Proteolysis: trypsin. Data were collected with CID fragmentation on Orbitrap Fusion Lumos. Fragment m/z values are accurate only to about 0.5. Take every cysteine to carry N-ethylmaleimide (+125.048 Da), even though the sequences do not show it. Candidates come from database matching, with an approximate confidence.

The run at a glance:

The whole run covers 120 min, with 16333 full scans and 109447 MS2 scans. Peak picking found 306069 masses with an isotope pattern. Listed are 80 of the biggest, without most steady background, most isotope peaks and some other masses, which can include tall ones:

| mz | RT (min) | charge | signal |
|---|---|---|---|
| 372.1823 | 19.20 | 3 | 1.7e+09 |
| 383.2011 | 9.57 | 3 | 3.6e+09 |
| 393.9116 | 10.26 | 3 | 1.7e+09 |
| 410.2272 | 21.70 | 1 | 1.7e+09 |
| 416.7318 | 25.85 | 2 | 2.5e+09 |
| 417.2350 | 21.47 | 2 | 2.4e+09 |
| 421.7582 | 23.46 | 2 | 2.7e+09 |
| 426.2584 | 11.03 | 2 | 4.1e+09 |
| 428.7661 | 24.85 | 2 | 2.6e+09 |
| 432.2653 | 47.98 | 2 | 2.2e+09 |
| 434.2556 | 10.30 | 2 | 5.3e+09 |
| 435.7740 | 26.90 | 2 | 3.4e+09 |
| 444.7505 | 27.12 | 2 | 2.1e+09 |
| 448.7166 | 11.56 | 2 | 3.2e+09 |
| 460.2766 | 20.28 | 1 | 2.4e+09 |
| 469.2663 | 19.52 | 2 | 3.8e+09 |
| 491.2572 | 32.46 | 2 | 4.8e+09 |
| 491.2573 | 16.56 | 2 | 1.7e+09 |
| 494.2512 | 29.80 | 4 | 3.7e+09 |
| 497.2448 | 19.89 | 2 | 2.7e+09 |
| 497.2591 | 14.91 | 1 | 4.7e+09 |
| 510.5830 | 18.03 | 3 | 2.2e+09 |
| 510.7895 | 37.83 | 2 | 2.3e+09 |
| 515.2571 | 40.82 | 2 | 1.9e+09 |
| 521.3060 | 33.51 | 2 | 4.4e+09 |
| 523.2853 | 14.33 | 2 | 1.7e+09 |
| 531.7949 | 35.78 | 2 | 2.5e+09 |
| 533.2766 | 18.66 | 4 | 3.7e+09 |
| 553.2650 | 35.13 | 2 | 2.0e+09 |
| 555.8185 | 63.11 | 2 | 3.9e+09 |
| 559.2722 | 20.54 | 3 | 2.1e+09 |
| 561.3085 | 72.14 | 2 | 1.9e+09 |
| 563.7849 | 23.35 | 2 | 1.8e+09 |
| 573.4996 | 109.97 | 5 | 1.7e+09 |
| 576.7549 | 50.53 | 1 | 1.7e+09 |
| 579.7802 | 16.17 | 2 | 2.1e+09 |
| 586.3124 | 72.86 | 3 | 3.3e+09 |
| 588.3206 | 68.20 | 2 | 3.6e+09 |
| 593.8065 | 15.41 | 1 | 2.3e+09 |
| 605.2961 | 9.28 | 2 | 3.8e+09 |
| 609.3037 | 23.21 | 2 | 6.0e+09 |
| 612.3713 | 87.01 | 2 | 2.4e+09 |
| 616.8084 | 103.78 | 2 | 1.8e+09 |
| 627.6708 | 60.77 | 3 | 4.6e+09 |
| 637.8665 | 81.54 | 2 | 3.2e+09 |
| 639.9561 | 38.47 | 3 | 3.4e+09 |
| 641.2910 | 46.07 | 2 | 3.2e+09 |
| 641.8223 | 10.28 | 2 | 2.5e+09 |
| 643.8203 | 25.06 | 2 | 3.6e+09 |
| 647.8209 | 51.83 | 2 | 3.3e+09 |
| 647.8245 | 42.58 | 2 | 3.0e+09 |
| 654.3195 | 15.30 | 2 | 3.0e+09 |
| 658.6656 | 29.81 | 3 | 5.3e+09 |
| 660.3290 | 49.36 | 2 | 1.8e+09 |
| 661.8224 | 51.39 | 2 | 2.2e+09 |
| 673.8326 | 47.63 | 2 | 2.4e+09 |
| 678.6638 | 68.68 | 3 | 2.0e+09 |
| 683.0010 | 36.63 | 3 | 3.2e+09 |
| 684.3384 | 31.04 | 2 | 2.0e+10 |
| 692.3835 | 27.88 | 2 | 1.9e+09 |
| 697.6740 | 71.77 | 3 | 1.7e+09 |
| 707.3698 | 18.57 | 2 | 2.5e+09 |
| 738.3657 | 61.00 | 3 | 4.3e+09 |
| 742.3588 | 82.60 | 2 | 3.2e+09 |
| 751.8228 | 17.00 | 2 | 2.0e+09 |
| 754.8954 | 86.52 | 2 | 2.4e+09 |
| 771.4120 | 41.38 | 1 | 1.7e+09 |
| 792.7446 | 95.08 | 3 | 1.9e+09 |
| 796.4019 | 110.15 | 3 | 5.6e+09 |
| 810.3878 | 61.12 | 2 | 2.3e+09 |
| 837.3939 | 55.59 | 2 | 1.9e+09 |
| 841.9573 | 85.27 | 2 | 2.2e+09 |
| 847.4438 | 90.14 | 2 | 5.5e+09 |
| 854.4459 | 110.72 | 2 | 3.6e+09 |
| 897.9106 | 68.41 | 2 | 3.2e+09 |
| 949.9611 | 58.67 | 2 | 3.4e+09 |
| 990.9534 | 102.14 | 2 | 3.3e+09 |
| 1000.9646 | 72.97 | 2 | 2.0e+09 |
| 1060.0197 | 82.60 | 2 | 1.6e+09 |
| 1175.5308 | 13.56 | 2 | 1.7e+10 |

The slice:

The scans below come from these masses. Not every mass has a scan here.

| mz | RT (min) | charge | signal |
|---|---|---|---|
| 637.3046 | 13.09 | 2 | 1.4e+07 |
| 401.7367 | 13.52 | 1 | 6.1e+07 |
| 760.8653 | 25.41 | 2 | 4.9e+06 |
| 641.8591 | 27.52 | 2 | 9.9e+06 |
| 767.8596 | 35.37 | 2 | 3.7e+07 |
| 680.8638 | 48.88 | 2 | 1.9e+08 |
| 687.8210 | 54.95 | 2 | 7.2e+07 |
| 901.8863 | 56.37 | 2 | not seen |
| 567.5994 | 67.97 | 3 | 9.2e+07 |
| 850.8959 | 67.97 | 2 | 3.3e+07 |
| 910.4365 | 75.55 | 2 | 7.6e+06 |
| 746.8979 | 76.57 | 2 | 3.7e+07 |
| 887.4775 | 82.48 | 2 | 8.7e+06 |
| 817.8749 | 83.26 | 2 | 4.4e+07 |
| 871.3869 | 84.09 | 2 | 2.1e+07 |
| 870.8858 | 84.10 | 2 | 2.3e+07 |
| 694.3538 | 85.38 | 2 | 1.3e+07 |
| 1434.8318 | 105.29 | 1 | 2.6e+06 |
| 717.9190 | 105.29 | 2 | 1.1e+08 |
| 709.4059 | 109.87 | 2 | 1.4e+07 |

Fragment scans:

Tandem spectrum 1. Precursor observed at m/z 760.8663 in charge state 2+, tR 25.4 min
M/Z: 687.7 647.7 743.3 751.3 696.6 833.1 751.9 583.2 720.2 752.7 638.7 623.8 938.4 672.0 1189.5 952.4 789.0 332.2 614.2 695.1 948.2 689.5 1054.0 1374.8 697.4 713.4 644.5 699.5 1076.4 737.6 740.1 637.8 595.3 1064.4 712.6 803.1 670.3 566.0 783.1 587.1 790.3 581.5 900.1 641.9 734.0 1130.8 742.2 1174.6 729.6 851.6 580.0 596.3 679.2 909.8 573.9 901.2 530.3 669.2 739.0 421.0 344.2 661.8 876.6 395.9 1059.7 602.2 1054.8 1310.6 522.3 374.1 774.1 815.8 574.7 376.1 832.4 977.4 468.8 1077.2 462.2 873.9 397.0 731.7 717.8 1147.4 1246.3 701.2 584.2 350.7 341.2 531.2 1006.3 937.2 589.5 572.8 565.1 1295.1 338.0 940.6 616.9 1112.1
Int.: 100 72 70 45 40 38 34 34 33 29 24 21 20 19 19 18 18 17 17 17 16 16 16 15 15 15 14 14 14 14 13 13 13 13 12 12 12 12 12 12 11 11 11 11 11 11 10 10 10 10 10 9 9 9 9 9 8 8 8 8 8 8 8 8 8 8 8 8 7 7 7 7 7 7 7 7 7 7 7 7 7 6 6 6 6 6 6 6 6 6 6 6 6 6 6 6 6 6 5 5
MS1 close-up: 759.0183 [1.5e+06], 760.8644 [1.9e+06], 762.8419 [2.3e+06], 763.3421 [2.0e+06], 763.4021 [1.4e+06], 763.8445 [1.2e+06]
Candidates, best first:
1. PEFAQDLHNHGQK, 0.99
Peak labels: 332.2 y3, 374.1 b3, 583.2 y5, 584.2 y5 iso1, 647.7 y11++, 670.3 b6-H2O, 687.7 b12++, 712.6 y12++, 720.2 y6, 751.9 precursor-H2O++, 833.1 y7, 938.4 b8, 948.2 y8, 1076.4 y9, 1147.4 y10, 1189.5 b10

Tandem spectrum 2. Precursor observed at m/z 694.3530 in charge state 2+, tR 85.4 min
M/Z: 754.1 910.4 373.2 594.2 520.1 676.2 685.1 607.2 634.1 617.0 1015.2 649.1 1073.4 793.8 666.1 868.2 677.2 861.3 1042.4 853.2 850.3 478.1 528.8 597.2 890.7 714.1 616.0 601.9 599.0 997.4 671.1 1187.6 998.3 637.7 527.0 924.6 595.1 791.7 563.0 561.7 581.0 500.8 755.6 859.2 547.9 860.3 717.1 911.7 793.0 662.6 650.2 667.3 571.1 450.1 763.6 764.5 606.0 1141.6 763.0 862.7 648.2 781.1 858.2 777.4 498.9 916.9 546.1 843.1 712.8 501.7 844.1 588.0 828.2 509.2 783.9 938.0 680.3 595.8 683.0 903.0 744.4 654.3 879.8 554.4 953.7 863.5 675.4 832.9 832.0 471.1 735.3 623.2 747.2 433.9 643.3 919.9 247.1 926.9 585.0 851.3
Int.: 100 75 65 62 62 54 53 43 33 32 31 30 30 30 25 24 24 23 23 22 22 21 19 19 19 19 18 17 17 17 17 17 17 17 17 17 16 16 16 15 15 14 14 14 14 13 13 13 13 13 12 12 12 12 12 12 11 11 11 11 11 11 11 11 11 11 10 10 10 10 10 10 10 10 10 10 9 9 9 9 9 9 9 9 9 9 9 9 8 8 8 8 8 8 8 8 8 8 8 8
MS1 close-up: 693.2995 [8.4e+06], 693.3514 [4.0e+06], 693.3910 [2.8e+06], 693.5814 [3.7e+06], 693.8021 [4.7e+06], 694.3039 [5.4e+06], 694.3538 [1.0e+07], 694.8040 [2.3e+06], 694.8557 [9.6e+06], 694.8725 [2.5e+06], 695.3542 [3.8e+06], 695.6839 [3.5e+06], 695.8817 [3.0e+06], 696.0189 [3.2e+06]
Candidates, best first:
1. SLNYGVFSFPTR, 0.99
Peak labels: 373.2 y3, 450.1 a4, 478.1 b4, 520.1 y4, 594.2 y10++, 607.2 y5, 634.1 b6, 685.1 precursor-H2O++, 754.1 y6, 781.1 b7, 850.3 b8-H2O, 853.2 y7, 868.2 b8, 910.4 y8, 997.4 b9-H2O, 1015.2 b9, 1073.4 y9, 1187.6 y10

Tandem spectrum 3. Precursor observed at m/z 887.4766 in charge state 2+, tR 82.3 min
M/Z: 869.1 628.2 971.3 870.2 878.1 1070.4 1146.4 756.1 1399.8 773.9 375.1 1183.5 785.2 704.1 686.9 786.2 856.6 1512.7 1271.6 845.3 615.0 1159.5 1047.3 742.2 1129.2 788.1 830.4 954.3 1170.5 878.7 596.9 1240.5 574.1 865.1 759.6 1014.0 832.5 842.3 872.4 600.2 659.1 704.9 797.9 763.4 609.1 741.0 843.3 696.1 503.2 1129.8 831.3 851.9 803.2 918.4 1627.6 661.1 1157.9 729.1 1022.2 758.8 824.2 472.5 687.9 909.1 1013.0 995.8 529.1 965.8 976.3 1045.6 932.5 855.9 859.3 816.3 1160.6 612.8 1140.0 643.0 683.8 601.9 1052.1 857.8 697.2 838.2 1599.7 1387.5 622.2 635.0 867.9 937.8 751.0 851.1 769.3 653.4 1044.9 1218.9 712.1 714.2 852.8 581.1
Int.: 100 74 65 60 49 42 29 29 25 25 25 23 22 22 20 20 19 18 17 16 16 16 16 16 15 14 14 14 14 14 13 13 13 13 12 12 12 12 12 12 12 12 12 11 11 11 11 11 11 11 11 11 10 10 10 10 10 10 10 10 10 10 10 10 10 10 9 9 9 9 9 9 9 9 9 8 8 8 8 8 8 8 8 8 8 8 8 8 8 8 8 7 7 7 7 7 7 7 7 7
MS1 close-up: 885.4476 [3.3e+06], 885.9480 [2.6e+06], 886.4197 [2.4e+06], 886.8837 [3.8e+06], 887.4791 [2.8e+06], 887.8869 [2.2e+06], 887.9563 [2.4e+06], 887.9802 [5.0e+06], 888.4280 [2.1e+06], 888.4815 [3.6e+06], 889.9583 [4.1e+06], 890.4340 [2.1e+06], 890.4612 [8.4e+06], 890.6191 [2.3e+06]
Candidates, best first:
1. QVYSLLVDNNPGVLSR, 0.99
Peak labels: 375.1 y3, 574.1 b5-NH3, 628.2 y6, 742.2 y7, 773.9 y14++, 785.2 b7-H2O, 803.2 b7, 878.1 precursor-H2O++, 918.4 b8, 954.3 y9-NH3, 971.3 y9, 1070.4 y10, 1146.4 b10, 1183.5 y11, 1512.7 b14, 1599.7 b15

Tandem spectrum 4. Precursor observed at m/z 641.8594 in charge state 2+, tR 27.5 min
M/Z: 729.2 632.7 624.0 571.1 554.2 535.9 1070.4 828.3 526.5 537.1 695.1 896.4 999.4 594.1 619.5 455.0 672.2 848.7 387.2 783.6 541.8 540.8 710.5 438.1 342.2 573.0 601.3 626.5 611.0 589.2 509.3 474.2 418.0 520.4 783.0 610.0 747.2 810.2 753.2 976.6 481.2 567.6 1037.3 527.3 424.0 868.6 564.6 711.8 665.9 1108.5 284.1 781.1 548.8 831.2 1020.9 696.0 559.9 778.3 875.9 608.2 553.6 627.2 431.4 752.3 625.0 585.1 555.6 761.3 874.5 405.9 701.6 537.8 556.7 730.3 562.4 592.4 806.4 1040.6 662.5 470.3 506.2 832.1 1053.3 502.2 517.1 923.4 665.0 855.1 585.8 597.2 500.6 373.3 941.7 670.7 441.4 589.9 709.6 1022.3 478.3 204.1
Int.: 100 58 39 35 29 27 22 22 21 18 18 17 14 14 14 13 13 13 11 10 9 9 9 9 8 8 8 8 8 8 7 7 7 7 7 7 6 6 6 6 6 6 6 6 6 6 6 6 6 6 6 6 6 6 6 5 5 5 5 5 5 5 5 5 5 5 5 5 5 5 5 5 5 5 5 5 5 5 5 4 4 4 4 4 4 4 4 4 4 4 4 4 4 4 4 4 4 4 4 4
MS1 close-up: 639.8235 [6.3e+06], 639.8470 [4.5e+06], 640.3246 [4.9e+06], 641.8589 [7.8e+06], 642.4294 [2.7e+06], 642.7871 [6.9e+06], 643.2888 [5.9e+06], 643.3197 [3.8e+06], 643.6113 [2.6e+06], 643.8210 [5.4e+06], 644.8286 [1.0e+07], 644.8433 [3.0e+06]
Candidates, best first:
1. VIAGNVGTPEAVR, 0.99
Peak labels: 284.1 b3, 438.1 b5-NH3, 455.0 b5, 474.2 y4, 535.9 y11++, 554.2 b6, 571.1 y5, 632.7 precursor-H2O++, 672.2 y6, 729.2 y7, 730.3 y7 iso1, 828.3 y8, 999.4 y10, 1070.4 y11, 1108.5 b12

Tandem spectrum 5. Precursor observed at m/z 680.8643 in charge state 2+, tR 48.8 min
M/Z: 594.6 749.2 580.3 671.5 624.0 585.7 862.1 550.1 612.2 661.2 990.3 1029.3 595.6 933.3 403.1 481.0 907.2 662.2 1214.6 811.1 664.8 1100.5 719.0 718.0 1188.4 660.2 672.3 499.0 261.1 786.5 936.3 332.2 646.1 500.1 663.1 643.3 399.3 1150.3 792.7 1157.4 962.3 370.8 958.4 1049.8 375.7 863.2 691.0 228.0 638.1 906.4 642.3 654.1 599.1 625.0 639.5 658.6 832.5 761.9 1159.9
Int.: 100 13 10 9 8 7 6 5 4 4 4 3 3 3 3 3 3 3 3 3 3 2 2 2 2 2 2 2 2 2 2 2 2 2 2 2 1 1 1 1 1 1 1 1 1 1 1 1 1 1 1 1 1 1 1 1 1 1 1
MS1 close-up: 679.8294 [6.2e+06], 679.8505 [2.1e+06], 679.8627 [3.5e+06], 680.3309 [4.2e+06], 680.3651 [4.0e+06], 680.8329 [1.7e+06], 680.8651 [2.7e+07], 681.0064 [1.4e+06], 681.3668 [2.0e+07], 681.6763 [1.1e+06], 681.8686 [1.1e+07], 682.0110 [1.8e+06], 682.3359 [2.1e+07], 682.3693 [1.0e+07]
Candidates, best first:
1. ATPASAIAQFAAGGK, 0.99
Peak labels: 261.1 y3, 403.1 y5, 481.0 b6-H2O, 499.0 b6, 550.1 y6, 594.6 y13++, 612.2 b7, 660.2 y7-H2O, 661.2 y7-NH3, 671.5 precursor-H2O++, 749.2 y8, 811.1 b9, 862.1 y9, 863.2 y9 iso1, 933.3 y10, 1029.3 b11, 1100.5 b12, 1188.4 y13, 1214.6 b14

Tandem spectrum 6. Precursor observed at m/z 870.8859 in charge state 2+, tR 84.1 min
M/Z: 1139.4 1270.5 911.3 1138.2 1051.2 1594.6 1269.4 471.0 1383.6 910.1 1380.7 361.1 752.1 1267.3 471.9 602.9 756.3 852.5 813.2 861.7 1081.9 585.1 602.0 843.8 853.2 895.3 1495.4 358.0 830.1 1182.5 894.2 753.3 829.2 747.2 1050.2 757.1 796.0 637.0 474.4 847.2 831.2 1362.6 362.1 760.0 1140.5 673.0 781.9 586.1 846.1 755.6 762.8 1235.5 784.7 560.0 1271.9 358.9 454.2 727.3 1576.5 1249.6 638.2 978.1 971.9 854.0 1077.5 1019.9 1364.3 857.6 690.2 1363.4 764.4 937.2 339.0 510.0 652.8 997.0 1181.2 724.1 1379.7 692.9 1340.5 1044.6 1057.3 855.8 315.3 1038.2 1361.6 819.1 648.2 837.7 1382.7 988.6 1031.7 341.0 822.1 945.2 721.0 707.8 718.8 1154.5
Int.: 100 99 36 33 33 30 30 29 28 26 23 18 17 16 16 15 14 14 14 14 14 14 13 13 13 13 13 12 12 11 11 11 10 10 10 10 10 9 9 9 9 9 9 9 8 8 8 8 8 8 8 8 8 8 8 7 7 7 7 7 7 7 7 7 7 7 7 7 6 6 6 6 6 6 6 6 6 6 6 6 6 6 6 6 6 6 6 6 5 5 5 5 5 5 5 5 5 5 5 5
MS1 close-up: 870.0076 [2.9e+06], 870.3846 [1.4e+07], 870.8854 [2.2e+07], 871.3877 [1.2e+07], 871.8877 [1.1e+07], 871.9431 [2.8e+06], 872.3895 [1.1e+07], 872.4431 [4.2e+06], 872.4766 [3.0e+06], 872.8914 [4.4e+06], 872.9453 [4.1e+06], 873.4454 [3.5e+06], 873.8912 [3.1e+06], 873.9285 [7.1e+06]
Candidates, best first:
1. DNQLMCGTDYIDVK at M+1, 0.98
Peak labels: 341.0 b3-NH3, 358.0 b3, 361.1 y3, 471.0 b4, 585.1 b5-NH3, 602.0 b5, 637.0 y5, 752.1 y6, 755.6 y12++, 813.2 b6-NH3 or y13++, 830.1 b6, 853.2 y7, 854.0 y7 iso1, 910.1 y8, 1138.2 y9, 1269.4 y10, 1364.3 y11-H2O, 1576.5 b13-NH3

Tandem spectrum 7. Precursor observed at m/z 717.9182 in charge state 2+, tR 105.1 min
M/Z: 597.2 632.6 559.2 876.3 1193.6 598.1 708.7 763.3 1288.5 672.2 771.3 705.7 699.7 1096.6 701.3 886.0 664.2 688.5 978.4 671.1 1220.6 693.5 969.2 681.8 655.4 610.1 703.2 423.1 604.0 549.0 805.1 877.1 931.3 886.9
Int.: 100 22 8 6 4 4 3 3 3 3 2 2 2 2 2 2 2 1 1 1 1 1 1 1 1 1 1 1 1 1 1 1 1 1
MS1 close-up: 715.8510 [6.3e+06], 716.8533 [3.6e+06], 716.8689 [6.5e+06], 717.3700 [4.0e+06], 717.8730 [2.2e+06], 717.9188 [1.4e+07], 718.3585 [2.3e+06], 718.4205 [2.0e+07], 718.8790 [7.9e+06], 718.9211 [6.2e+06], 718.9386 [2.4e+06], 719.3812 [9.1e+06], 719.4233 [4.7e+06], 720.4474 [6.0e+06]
Candidates, best first:
1. GIAPPIDVLPSLSR, 0.99
Peak labels: 559.2 y5, 597.2 y11++, 632.6 y12++, 664.2 b7, 672.2 y6, 708.7 precursor-H2O++, 763.3 b8, 771.3 y7, 876.3 b9, 877.1 b9 iso1, 1096.6 y10, 1193.6 y11

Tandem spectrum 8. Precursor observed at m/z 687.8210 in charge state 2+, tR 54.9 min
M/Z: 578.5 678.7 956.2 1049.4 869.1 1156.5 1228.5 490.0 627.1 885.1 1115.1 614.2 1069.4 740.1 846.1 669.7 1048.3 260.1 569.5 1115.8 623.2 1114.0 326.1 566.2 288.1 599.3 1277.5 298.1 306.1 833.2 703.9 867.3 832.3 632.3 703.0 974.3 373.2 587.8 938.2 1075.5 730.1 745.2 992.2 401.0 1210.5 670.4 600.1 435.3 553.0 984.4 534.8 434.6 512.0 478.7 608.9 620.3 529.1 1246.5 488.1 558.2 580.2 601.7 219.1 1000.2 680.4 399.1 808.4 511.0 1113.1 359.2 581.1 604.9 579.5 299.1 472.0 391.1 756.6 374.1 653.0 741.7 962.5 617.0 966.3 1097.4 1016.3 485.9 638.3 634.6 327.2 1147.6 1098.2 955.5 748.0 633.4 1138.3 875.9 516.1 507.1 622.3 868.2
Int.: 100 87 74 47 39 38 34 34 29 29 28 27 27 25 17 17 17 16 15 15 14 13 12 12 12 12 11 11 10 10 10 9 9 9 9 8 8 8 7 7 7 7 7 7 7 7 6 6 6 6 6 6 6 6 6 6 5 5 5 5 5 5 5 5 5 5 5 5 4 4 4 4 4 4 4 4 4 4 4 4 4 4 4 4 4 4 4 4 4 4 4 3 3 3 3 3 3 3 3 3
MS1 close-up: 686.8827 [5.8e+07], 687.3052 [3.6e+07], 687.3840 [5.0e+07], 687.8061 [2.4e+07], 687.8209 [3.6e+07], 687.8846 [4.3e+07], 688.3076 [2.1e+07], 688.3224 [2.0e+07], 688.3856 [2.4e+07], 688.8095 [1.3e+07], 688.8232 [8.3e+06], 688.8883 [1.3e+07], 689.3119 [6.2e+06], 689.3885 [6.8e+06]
Candidates, best first:
1. FASLSELHCDK, 0.99
Peak labels: 219.1 b2, 288.1 b3-H2O, 306.1 b3, 391.1 a4, 401.0 b4-H2O, 472.0 y3-H2O, 488.1 b5-H2O, 490.0 y3, 578.5 y9++, 614.2 y10++, 627.1 y4, 678.7 precursor-H2O++, 730.1 b7-H2O, 740.1 y5, 867.3 b8-H2O, 868.2 b8-H2O iso1, 869.1 y6, 885.1 b8, 938.2 y7-H2O, 956.2 y7, 1069.4 y8, 1138.3 y9-H2O, 1156.5 y9, 1228.5 b10

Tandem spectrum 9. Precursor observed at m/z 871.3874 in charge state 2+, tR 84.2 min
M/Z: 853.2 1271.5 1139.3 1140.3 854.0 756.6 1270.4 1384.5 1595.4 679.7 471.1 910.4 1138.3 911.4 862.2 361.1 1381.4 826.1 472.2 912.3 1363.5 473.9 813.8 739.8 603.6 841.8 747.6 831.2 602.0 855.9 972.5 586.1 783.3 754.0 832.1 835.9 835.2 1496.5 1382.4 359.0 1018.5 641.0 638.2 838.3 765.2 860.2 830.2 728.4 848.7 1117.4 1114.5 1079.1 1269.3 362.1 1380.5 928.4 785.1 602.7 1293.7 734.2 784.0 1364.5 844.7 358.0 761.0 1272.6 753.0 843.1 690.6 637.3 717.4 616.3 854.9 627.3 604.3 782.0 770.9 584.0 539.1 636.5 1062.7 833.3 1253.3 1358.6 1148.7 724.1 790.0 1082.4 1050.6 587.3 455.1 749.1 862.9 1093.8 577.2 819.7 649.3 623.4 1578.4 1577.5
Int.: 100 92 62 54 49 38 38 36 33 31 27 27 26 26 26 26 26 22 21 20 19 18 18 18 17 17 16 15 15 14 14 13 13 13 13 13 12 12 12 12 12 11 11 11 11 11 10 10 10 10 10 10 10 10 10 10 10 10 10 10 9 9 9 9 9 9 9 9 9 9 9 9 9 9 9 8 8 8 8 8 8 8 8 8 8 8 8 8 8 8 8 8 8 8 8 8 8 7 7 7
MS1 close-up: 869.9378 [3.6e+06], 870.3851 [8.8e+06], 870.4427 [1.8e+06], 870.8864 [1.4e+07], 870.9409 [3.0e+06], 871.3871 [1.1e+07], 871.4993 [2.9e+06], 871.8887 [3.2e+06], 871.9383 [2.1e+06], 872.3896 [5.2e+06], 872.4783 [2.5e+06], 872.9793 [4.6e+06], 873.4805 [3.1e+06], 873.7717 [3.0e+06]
Candidates, best first:
1. DNQLMCGTDYIDVK at M+2, 0.85
2. DN[+0.9840]QLMCGTDYIDVK at M+1, 0.10
3. DNQ[+0.9840]LMCGTDYIDVK at M+1, 0.05
Deamidation and a 13C precursor both add about 1 Da.
Peak labels for the first candidate: 358.0 b3, 361.1 y3, 471.1 b4, 473.9 y4, 584.0 b5-H2O, 602.0 b5, 637.3 y5, 734.2 y6-H2O, 830.2 b6, 835.2 y7-H2O, 853.2 y7, 854.0 y7 iso1, 910.4 y8, 1138.3 y9, 1269.3 y10

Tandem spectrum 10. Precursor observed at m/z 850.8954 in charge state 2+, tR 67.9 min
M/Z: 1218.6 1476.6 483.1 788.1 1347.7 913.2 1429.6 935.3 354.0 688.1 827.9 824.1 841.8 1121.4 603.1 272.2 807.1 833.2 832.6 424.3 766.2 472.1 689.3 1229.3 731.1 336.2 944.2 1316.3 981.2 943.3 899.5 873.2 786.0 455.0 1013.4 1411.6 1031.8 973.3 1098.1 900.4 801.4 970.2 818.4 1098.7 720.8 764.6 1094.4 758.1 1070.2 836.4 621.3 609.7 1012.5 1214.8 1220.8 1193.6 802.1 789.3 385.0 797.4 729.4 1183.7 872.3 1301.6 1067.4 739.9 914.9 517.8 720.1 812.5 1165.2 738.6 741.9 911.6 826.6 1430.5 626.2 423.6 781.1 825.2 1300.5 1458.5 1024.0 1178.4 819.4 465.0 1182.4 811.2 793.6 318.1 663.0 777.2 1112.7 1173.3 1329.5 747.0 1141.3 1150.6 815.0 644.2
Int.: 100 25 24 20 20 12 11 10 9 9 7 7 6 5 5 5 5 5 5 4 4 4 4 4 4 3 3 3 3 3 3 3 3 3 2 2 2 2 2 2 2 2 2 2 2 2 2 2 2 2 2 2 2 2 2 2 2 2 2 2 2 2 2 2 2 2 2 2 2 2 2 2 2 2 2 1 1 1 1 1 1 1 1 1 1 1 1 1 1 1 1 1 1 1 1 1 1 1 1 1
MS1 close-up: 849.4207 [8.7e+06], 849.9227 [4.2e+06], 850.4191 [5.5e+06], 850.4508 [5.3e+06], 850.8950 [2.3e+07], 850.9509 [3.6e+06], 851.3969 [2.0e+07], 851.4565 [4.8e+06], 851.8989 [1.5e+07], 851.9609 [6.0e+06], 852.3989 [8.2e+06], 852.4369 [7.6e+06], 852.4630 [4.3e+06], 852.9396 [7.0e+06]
Candidates, best first:
1. SHEEPWFGQMSLPR, 0.99
Peak labels: 272.2 y2, 336.2 b3-H2O, 354.0 b3, 472.1 y4, 483.1 b4, 603.1 y5, 731.1 y6, 766.2 b6, 788.1 y7, 789.3 y7 iso1, 841.8 precursor-H2O++, 913.2 b7, 935.3 y8, 970.2 b8, 1121.4 y9, 1218.6 y10, 1229.3 b10, 1316.3 b11, 1347.7 y11, 1411.6 b12-H2O, 1429.6 b12, 1430.5 b12 iso1, 1476.6 y12

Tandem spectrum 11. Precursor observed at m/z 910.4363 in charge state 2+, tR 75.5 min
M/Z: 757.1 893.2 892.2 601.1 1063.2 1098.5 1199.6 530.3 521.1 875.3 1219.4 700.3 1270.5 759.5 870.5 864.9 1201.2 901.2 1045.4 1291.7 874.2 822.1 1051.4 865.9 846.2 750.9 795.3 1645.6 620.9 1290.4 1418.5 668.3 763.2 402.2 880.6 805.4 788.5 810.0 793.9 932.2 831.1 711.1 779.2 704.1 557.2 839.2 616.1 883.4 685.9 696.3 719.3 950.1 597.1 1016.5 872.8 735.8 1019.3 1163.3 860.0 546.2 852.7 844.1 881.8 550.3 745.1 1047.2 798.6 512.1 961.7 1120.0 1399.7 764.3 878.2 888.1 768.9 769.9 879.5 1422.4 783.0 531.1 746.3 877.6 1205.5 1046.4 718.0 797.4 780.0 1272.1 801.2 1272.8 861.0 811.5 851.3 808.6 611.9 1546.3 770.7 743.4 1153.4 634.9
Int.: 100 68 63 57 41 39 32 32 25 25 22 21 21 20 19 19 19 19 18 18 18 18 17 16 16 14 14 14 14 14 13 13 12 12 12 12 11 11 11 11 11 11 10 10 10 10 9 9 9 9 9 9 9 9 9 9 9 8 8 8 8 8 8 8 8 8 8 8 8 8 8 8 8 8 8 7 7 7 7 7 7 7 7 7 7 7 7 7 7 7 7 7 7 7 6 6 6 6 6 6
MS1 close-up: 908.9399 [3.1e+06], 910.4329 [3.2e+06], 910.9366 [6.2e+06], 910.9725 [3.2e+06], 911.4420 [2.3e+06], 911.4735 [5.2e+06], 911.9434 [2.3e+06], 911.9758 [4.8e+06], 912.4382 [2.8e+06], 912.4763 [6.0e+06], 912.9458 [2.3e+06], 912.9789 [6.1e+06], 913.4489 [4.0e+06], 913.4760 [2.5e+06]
Candidates, best first:
1. TGFDEATCIGVAQQVR, 0.99
Peak labels: 402.2 y3, 512.1 y4-H2O, 530.3 y4, 531.1 y4 iso1, 601.1 y5, 620.9 b6, 700.3 y6, 704.1 b7-H2O, 757.1 y7, 860.0 y15++, 870.5 y8, 901.2 precursor-H2O++, 932.2 b8-H2O, 950.1 b8, 1045.4 b9-H2O, 1046.4 b9-H2O iso1, 1063.2 b9, 1098.5 y9, 1199.6 y10, 1219.4 b11, 1270.5 y11, 1290.4 b12, 1399.7 y12, 1418.5 b13, 1645.6 b15

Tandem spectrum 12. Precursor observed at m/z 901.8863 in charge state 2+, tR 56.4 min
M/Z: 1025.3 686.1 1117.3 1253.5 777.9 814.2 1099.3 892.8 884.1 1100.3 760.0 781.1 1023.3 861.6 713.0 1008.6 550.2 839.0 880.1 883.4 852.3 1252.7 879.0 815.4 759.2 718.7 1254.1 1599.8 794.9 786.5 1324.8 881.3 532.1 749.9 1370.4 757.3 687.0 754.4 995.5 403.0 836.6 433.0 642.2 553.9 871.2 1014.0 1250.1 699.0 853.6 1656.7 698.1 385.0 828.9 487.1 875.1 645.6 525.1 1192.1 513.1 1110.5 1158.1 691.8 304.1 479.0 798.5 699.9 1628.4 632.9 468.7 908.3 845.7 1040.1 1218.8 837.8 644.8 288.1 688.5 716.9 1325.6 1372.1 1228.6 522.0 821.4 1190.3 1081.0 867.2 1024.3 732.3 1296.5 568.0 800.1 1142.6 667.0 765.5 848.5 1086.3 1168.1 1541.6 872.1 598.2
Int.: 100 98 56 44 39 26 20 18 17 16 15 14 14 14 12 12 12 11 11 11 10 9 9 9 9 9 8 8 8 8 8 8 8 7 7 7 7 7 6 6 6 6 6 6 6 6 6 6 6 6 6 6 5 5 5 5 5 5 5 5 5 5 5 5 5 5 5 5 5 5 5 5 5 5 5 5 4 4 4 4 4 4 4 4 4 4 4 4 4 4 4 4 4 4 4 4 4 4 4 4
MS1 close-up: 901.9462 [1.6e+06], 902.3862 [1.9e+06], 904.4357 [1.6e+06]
Candidates, best first:
1. DDFTACPNGAPGVEER, 0.99
Peak labels: 304.1 y2, 433.0 y3, 479.0 b4, 522.0 a5, 550.2 b5, 686.1 y6, 687.0 y6 iso1, 713.0 y13++, 757.3 y7, 760.0 b6-H2O, 777.9 b6, 814.2 y8, 815.4 y8 iso1, 875.1 b7, 892.8 precursor-H2O++, 1025.3 y10, 1099.3 b10-H2O, 1117.3 b10, 1253.5 y11, 1370.4 b13, 1628.4 b15

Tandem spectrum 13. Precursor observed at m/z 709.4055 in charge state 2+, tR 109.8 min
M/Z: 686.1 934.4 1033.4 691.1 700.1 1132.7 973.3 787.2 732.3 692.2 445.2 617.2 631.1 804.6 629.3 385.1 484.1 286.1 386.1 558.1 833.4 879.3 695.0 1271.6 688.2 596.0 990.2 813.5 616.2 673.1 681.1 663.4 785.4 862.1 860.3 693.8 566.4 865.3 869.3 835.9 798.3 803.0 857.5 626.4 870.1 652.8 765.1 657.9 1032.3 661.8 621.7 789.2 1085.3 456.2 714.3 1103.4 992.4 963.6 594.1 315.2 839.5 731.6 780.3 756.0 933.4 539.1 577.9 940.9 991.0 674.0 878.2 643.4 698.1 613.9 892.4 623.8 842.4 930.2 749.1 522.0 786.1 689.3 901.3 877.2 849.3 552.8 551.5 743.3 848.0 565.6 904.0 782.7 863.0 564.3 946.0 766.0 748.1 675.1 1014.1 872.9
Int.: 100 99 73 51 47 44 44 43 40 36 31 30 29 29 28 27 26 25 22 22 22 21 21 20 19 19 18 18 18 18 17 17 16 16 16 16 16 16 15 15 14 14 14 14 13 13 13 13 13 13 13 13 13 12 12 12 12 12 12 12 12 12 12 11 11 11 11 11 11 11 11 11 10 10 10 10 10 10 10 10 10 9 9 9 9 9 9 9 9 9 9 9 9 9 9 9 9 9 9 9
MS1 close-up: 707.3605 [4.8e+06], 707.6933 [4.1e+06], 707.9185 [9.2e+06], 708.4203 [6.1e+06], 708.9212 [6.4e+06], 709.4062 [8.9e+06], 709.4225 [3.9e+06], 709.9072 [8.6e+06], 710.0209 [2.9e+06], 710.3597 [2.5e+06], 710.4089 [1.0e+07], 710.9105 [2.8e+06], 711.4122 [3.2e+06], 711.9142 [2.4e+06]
Candidates, best first:
1. DGIVVFTGAINALK, 0.99
Peak labels: 286.1 b3, 385.1 b4, 445.2 y4, 456.2 a5, 484.1 b5, 558.1 y5, 629.3 y6, 631.1 b6, 686.1 y7, 700.1 precursor-H2O++, 714.3 b7-H2O, 732.3 b7, 787.2 y8, 789.2 b8, 860.3 b9, 934.4 y9, 973.3 b10, 1033.4 y10, 1132.7 y11, 1271.6 b13

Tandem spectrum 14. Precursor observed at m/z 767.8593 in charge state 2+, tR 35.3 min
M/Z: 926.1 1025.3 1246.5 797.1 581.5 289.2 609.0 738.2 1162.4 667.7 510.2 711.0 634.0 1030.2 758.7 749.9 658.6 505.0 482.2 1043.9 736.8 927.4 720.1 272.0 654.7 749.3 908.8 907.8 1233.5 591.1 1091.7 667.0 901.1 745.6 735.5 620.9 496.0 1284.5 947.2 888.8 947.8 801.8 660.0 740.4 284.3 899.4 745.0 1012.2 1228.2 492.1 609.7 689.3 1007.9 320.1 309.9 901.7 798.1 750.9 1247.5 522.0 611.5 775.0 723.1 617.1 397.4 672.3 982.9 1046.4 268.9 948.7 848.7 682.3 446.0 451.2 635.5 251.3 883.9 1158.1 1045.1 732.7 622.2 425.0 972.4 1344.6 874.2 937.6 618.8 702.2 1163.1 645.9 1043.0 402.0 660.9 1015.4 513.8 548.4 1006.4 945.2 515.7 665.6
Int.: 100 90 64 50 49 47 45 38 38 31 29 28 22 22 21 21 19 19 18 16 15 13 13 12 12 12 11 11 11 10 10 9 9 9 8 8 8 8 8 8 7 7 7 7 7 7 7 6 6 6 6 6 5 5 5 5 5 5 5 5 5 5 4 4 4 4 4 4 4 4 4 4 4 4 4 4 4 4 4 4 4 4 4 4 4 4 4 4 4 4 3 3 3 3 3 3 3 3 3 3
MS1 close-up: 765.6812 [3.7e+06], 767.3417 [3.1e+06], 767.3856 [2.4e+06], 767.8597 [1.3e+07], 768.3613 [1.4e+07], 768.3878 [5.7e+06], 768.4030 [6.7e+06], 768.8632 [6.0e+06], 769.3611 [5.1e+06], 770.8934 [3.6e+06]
Candidates, best first:
1. ISTAHVEYETDNR, 0.99
Peak labels: 272.0 y2-NH3, 289.2 y2, 482.2 a5, 492.1 b5-H2O, 505.0 y4, 510.2 b5, 581.5 y9++, 591.1 b6-H2O, 609.0 b6, 634.0 y5, 658.6 y11-H2O++, 667.7 y11++, 711.0 y12++, 720.1 b7-H2O, 738.2 b7, 758.7 precursor-H2O++, 797.1 y6, 798.1 y6 iso1, 901.1 b8, 926.1 y7, 1012.2 b9-H2O, 1025.3 y8, 1030.2 b9, 1162.4 y9, 1233.5 y10, 1246.5 b11, 1247.5 b11 iso1

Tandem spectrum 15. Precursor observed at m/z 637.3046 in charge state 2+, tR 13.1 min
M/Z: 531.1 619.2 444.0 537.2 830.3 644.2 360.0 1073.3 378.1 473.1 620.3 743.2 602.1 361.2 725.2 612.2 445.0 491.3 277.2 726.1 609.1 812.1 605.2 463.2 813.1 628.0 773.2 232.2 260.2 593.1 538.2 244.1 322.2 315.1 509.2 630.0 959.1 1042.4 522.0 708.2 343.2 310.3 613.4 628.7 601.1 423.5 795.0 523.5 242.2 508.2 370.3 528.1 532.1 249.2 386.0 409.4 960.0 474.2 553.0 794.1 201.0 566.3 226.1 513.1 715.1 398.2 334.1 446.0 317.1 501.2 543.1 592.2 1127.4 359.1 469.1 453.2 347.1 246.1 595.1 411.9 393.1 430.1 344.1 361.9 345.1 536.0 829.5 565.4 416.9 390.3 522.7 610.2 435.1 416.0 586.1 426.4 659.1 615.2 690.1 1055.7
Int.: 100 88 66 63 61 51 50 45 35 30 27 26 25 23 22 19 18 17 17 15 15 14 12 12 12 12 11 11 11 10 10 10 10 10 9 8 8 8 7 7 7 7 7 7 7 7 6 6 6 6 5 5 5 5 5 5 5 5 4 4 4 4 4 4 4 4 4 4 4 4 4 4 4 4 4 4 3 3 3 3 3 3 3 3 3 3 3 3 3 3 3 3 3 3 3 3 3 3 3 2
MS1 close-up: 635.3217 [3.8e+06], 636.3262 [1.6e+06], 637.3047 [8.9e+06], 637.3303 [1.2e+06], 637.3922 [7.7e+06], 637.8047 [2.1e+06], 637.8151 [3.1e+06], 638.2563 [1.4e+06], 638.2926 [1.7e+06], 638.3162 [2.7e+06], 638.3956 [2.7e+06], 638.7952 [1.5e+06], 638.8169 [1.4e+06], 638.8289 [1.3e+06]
Candidates, best first:
1. TVNEGEISPDGR, 0.99
Peak labels: 201.0 b2, 315.1 b3, 347.1 y3, 378.1 y7-H2O++, 444.0 y4 or b4, 473.1 a5, 501.2 b5, 513.1 y5-H2O, 531.1 y5, 532.1 y5 iso1, 537.2 y10++, 602.1 a6, 612.2 b6-H2O, 628.0 precursor-H2O++, 644.2 y6, 725.2 b7-H2O, 743.2 b7, 773.2 y7, 830.3 y8, 1042.4 b10, 1073.3 y10

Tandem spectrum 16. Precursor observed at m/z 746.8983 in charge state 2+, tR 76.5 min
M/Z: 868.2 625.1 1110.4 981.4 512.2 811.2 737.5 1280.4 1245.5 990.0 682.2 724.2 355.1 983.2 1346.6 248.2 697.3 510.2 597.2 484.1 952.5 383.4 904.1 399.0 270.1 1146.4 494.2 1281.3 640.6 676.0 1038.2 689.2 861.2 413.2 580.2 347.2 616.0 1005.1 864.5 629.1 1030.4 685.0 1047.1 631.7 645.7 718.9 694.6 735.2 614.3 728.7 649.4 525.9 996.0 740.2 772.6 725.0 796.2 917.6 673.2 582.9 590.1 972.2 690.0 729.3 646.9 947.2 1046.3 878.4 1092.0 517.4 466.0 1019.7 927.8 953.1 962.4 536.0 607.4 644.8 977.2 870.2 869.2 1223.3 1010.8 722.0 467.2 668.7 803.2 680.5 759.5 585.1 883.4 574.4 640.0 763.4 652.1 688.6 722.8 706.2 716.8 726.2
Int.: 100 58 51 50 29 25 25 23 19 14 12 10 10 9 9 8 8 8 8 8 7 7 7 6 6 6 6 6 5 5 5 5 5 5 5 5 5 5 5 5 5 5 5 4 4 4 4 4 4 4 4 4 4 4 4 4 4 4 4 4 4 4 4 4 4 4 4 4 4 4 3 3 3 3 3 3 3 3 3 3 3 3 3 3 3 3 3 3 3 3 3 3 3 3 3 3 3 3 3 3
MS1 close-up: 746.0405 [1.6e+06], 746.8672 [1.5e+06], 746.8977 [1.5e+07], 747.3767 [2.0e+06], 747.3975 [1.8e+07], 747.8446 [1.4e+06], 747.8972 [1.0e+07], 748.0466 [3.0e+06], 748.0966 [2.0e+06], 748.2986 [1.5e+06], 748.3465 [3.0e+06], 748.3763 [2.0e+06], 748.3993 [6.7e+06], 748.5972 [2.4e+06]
Candidates, best first:
1. VIGLELGADDYVTK, 0.99
Peak labels: 248.2 y2, 270.1 b3, 347.2 y3, 355.1 a4, 484.1 a5, 494.2 b5-H2O, 510.2 y4, 512.2 b5, 597.2 a6, 625.1 y5 or b6, 682.2 b7, 697.3 y13++, 737.5 precursor-H2O++, 740.2 y6, 811.2 y7, 868.2 y8, 869.2 y8 iso1, 981.4 y9, 983.2 b10, 1110.4 y10, 1146.4 b11, 1245.5 b12, 1280.4 y12, 1281.3 y12 iso1, 1346.6 b13

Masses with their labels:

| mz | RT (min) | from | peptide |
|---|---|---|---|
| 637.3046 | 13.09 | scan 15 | TVNEGEISPDGR |
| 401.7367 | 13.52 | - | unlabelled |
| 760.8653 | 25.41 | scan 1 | PEFAQDLHNHGQK |
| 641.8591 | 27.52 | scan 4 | VIAGNVGTPEAVR |
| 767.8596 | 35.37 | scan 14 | ISTAHVEYETDNR |
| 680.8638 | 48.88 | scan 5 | ATPASAIAQFAAGGK |
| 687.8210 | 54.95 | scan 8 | FASLSELHCDK |
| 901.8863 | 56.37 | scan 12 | DDFTACPNGAPGVEER |
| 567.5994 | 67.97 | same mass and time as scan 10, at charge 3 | SHEEPWFGQMSLPR |
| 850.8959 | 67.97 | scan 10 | SHEEPWFGQMSLPR |
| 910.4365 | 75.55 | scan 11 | TGFDEATCIGVAQQVR |
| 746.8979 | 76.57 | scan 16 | VIGLELGADDYVTK |
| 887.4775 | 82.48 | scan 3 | QVYSLLVDNNPGVLSR |
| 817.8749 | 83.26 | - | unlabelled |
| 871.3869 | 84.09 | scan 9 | DNQLMCGTDYIDVK at M+2 |
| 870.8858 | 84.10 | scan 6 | DNQLMCGTDYIDVK at M+1 |
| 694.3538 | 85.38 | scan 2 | SLNYGVFSFPTR |
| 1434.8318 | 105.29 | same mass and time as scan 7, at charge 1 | GIAPPIDVLPSLSR |
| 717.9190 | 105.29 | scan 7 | GIAPPIDVLPSLSR |
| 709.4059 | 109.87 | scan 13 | DGIVVFTGAINALK |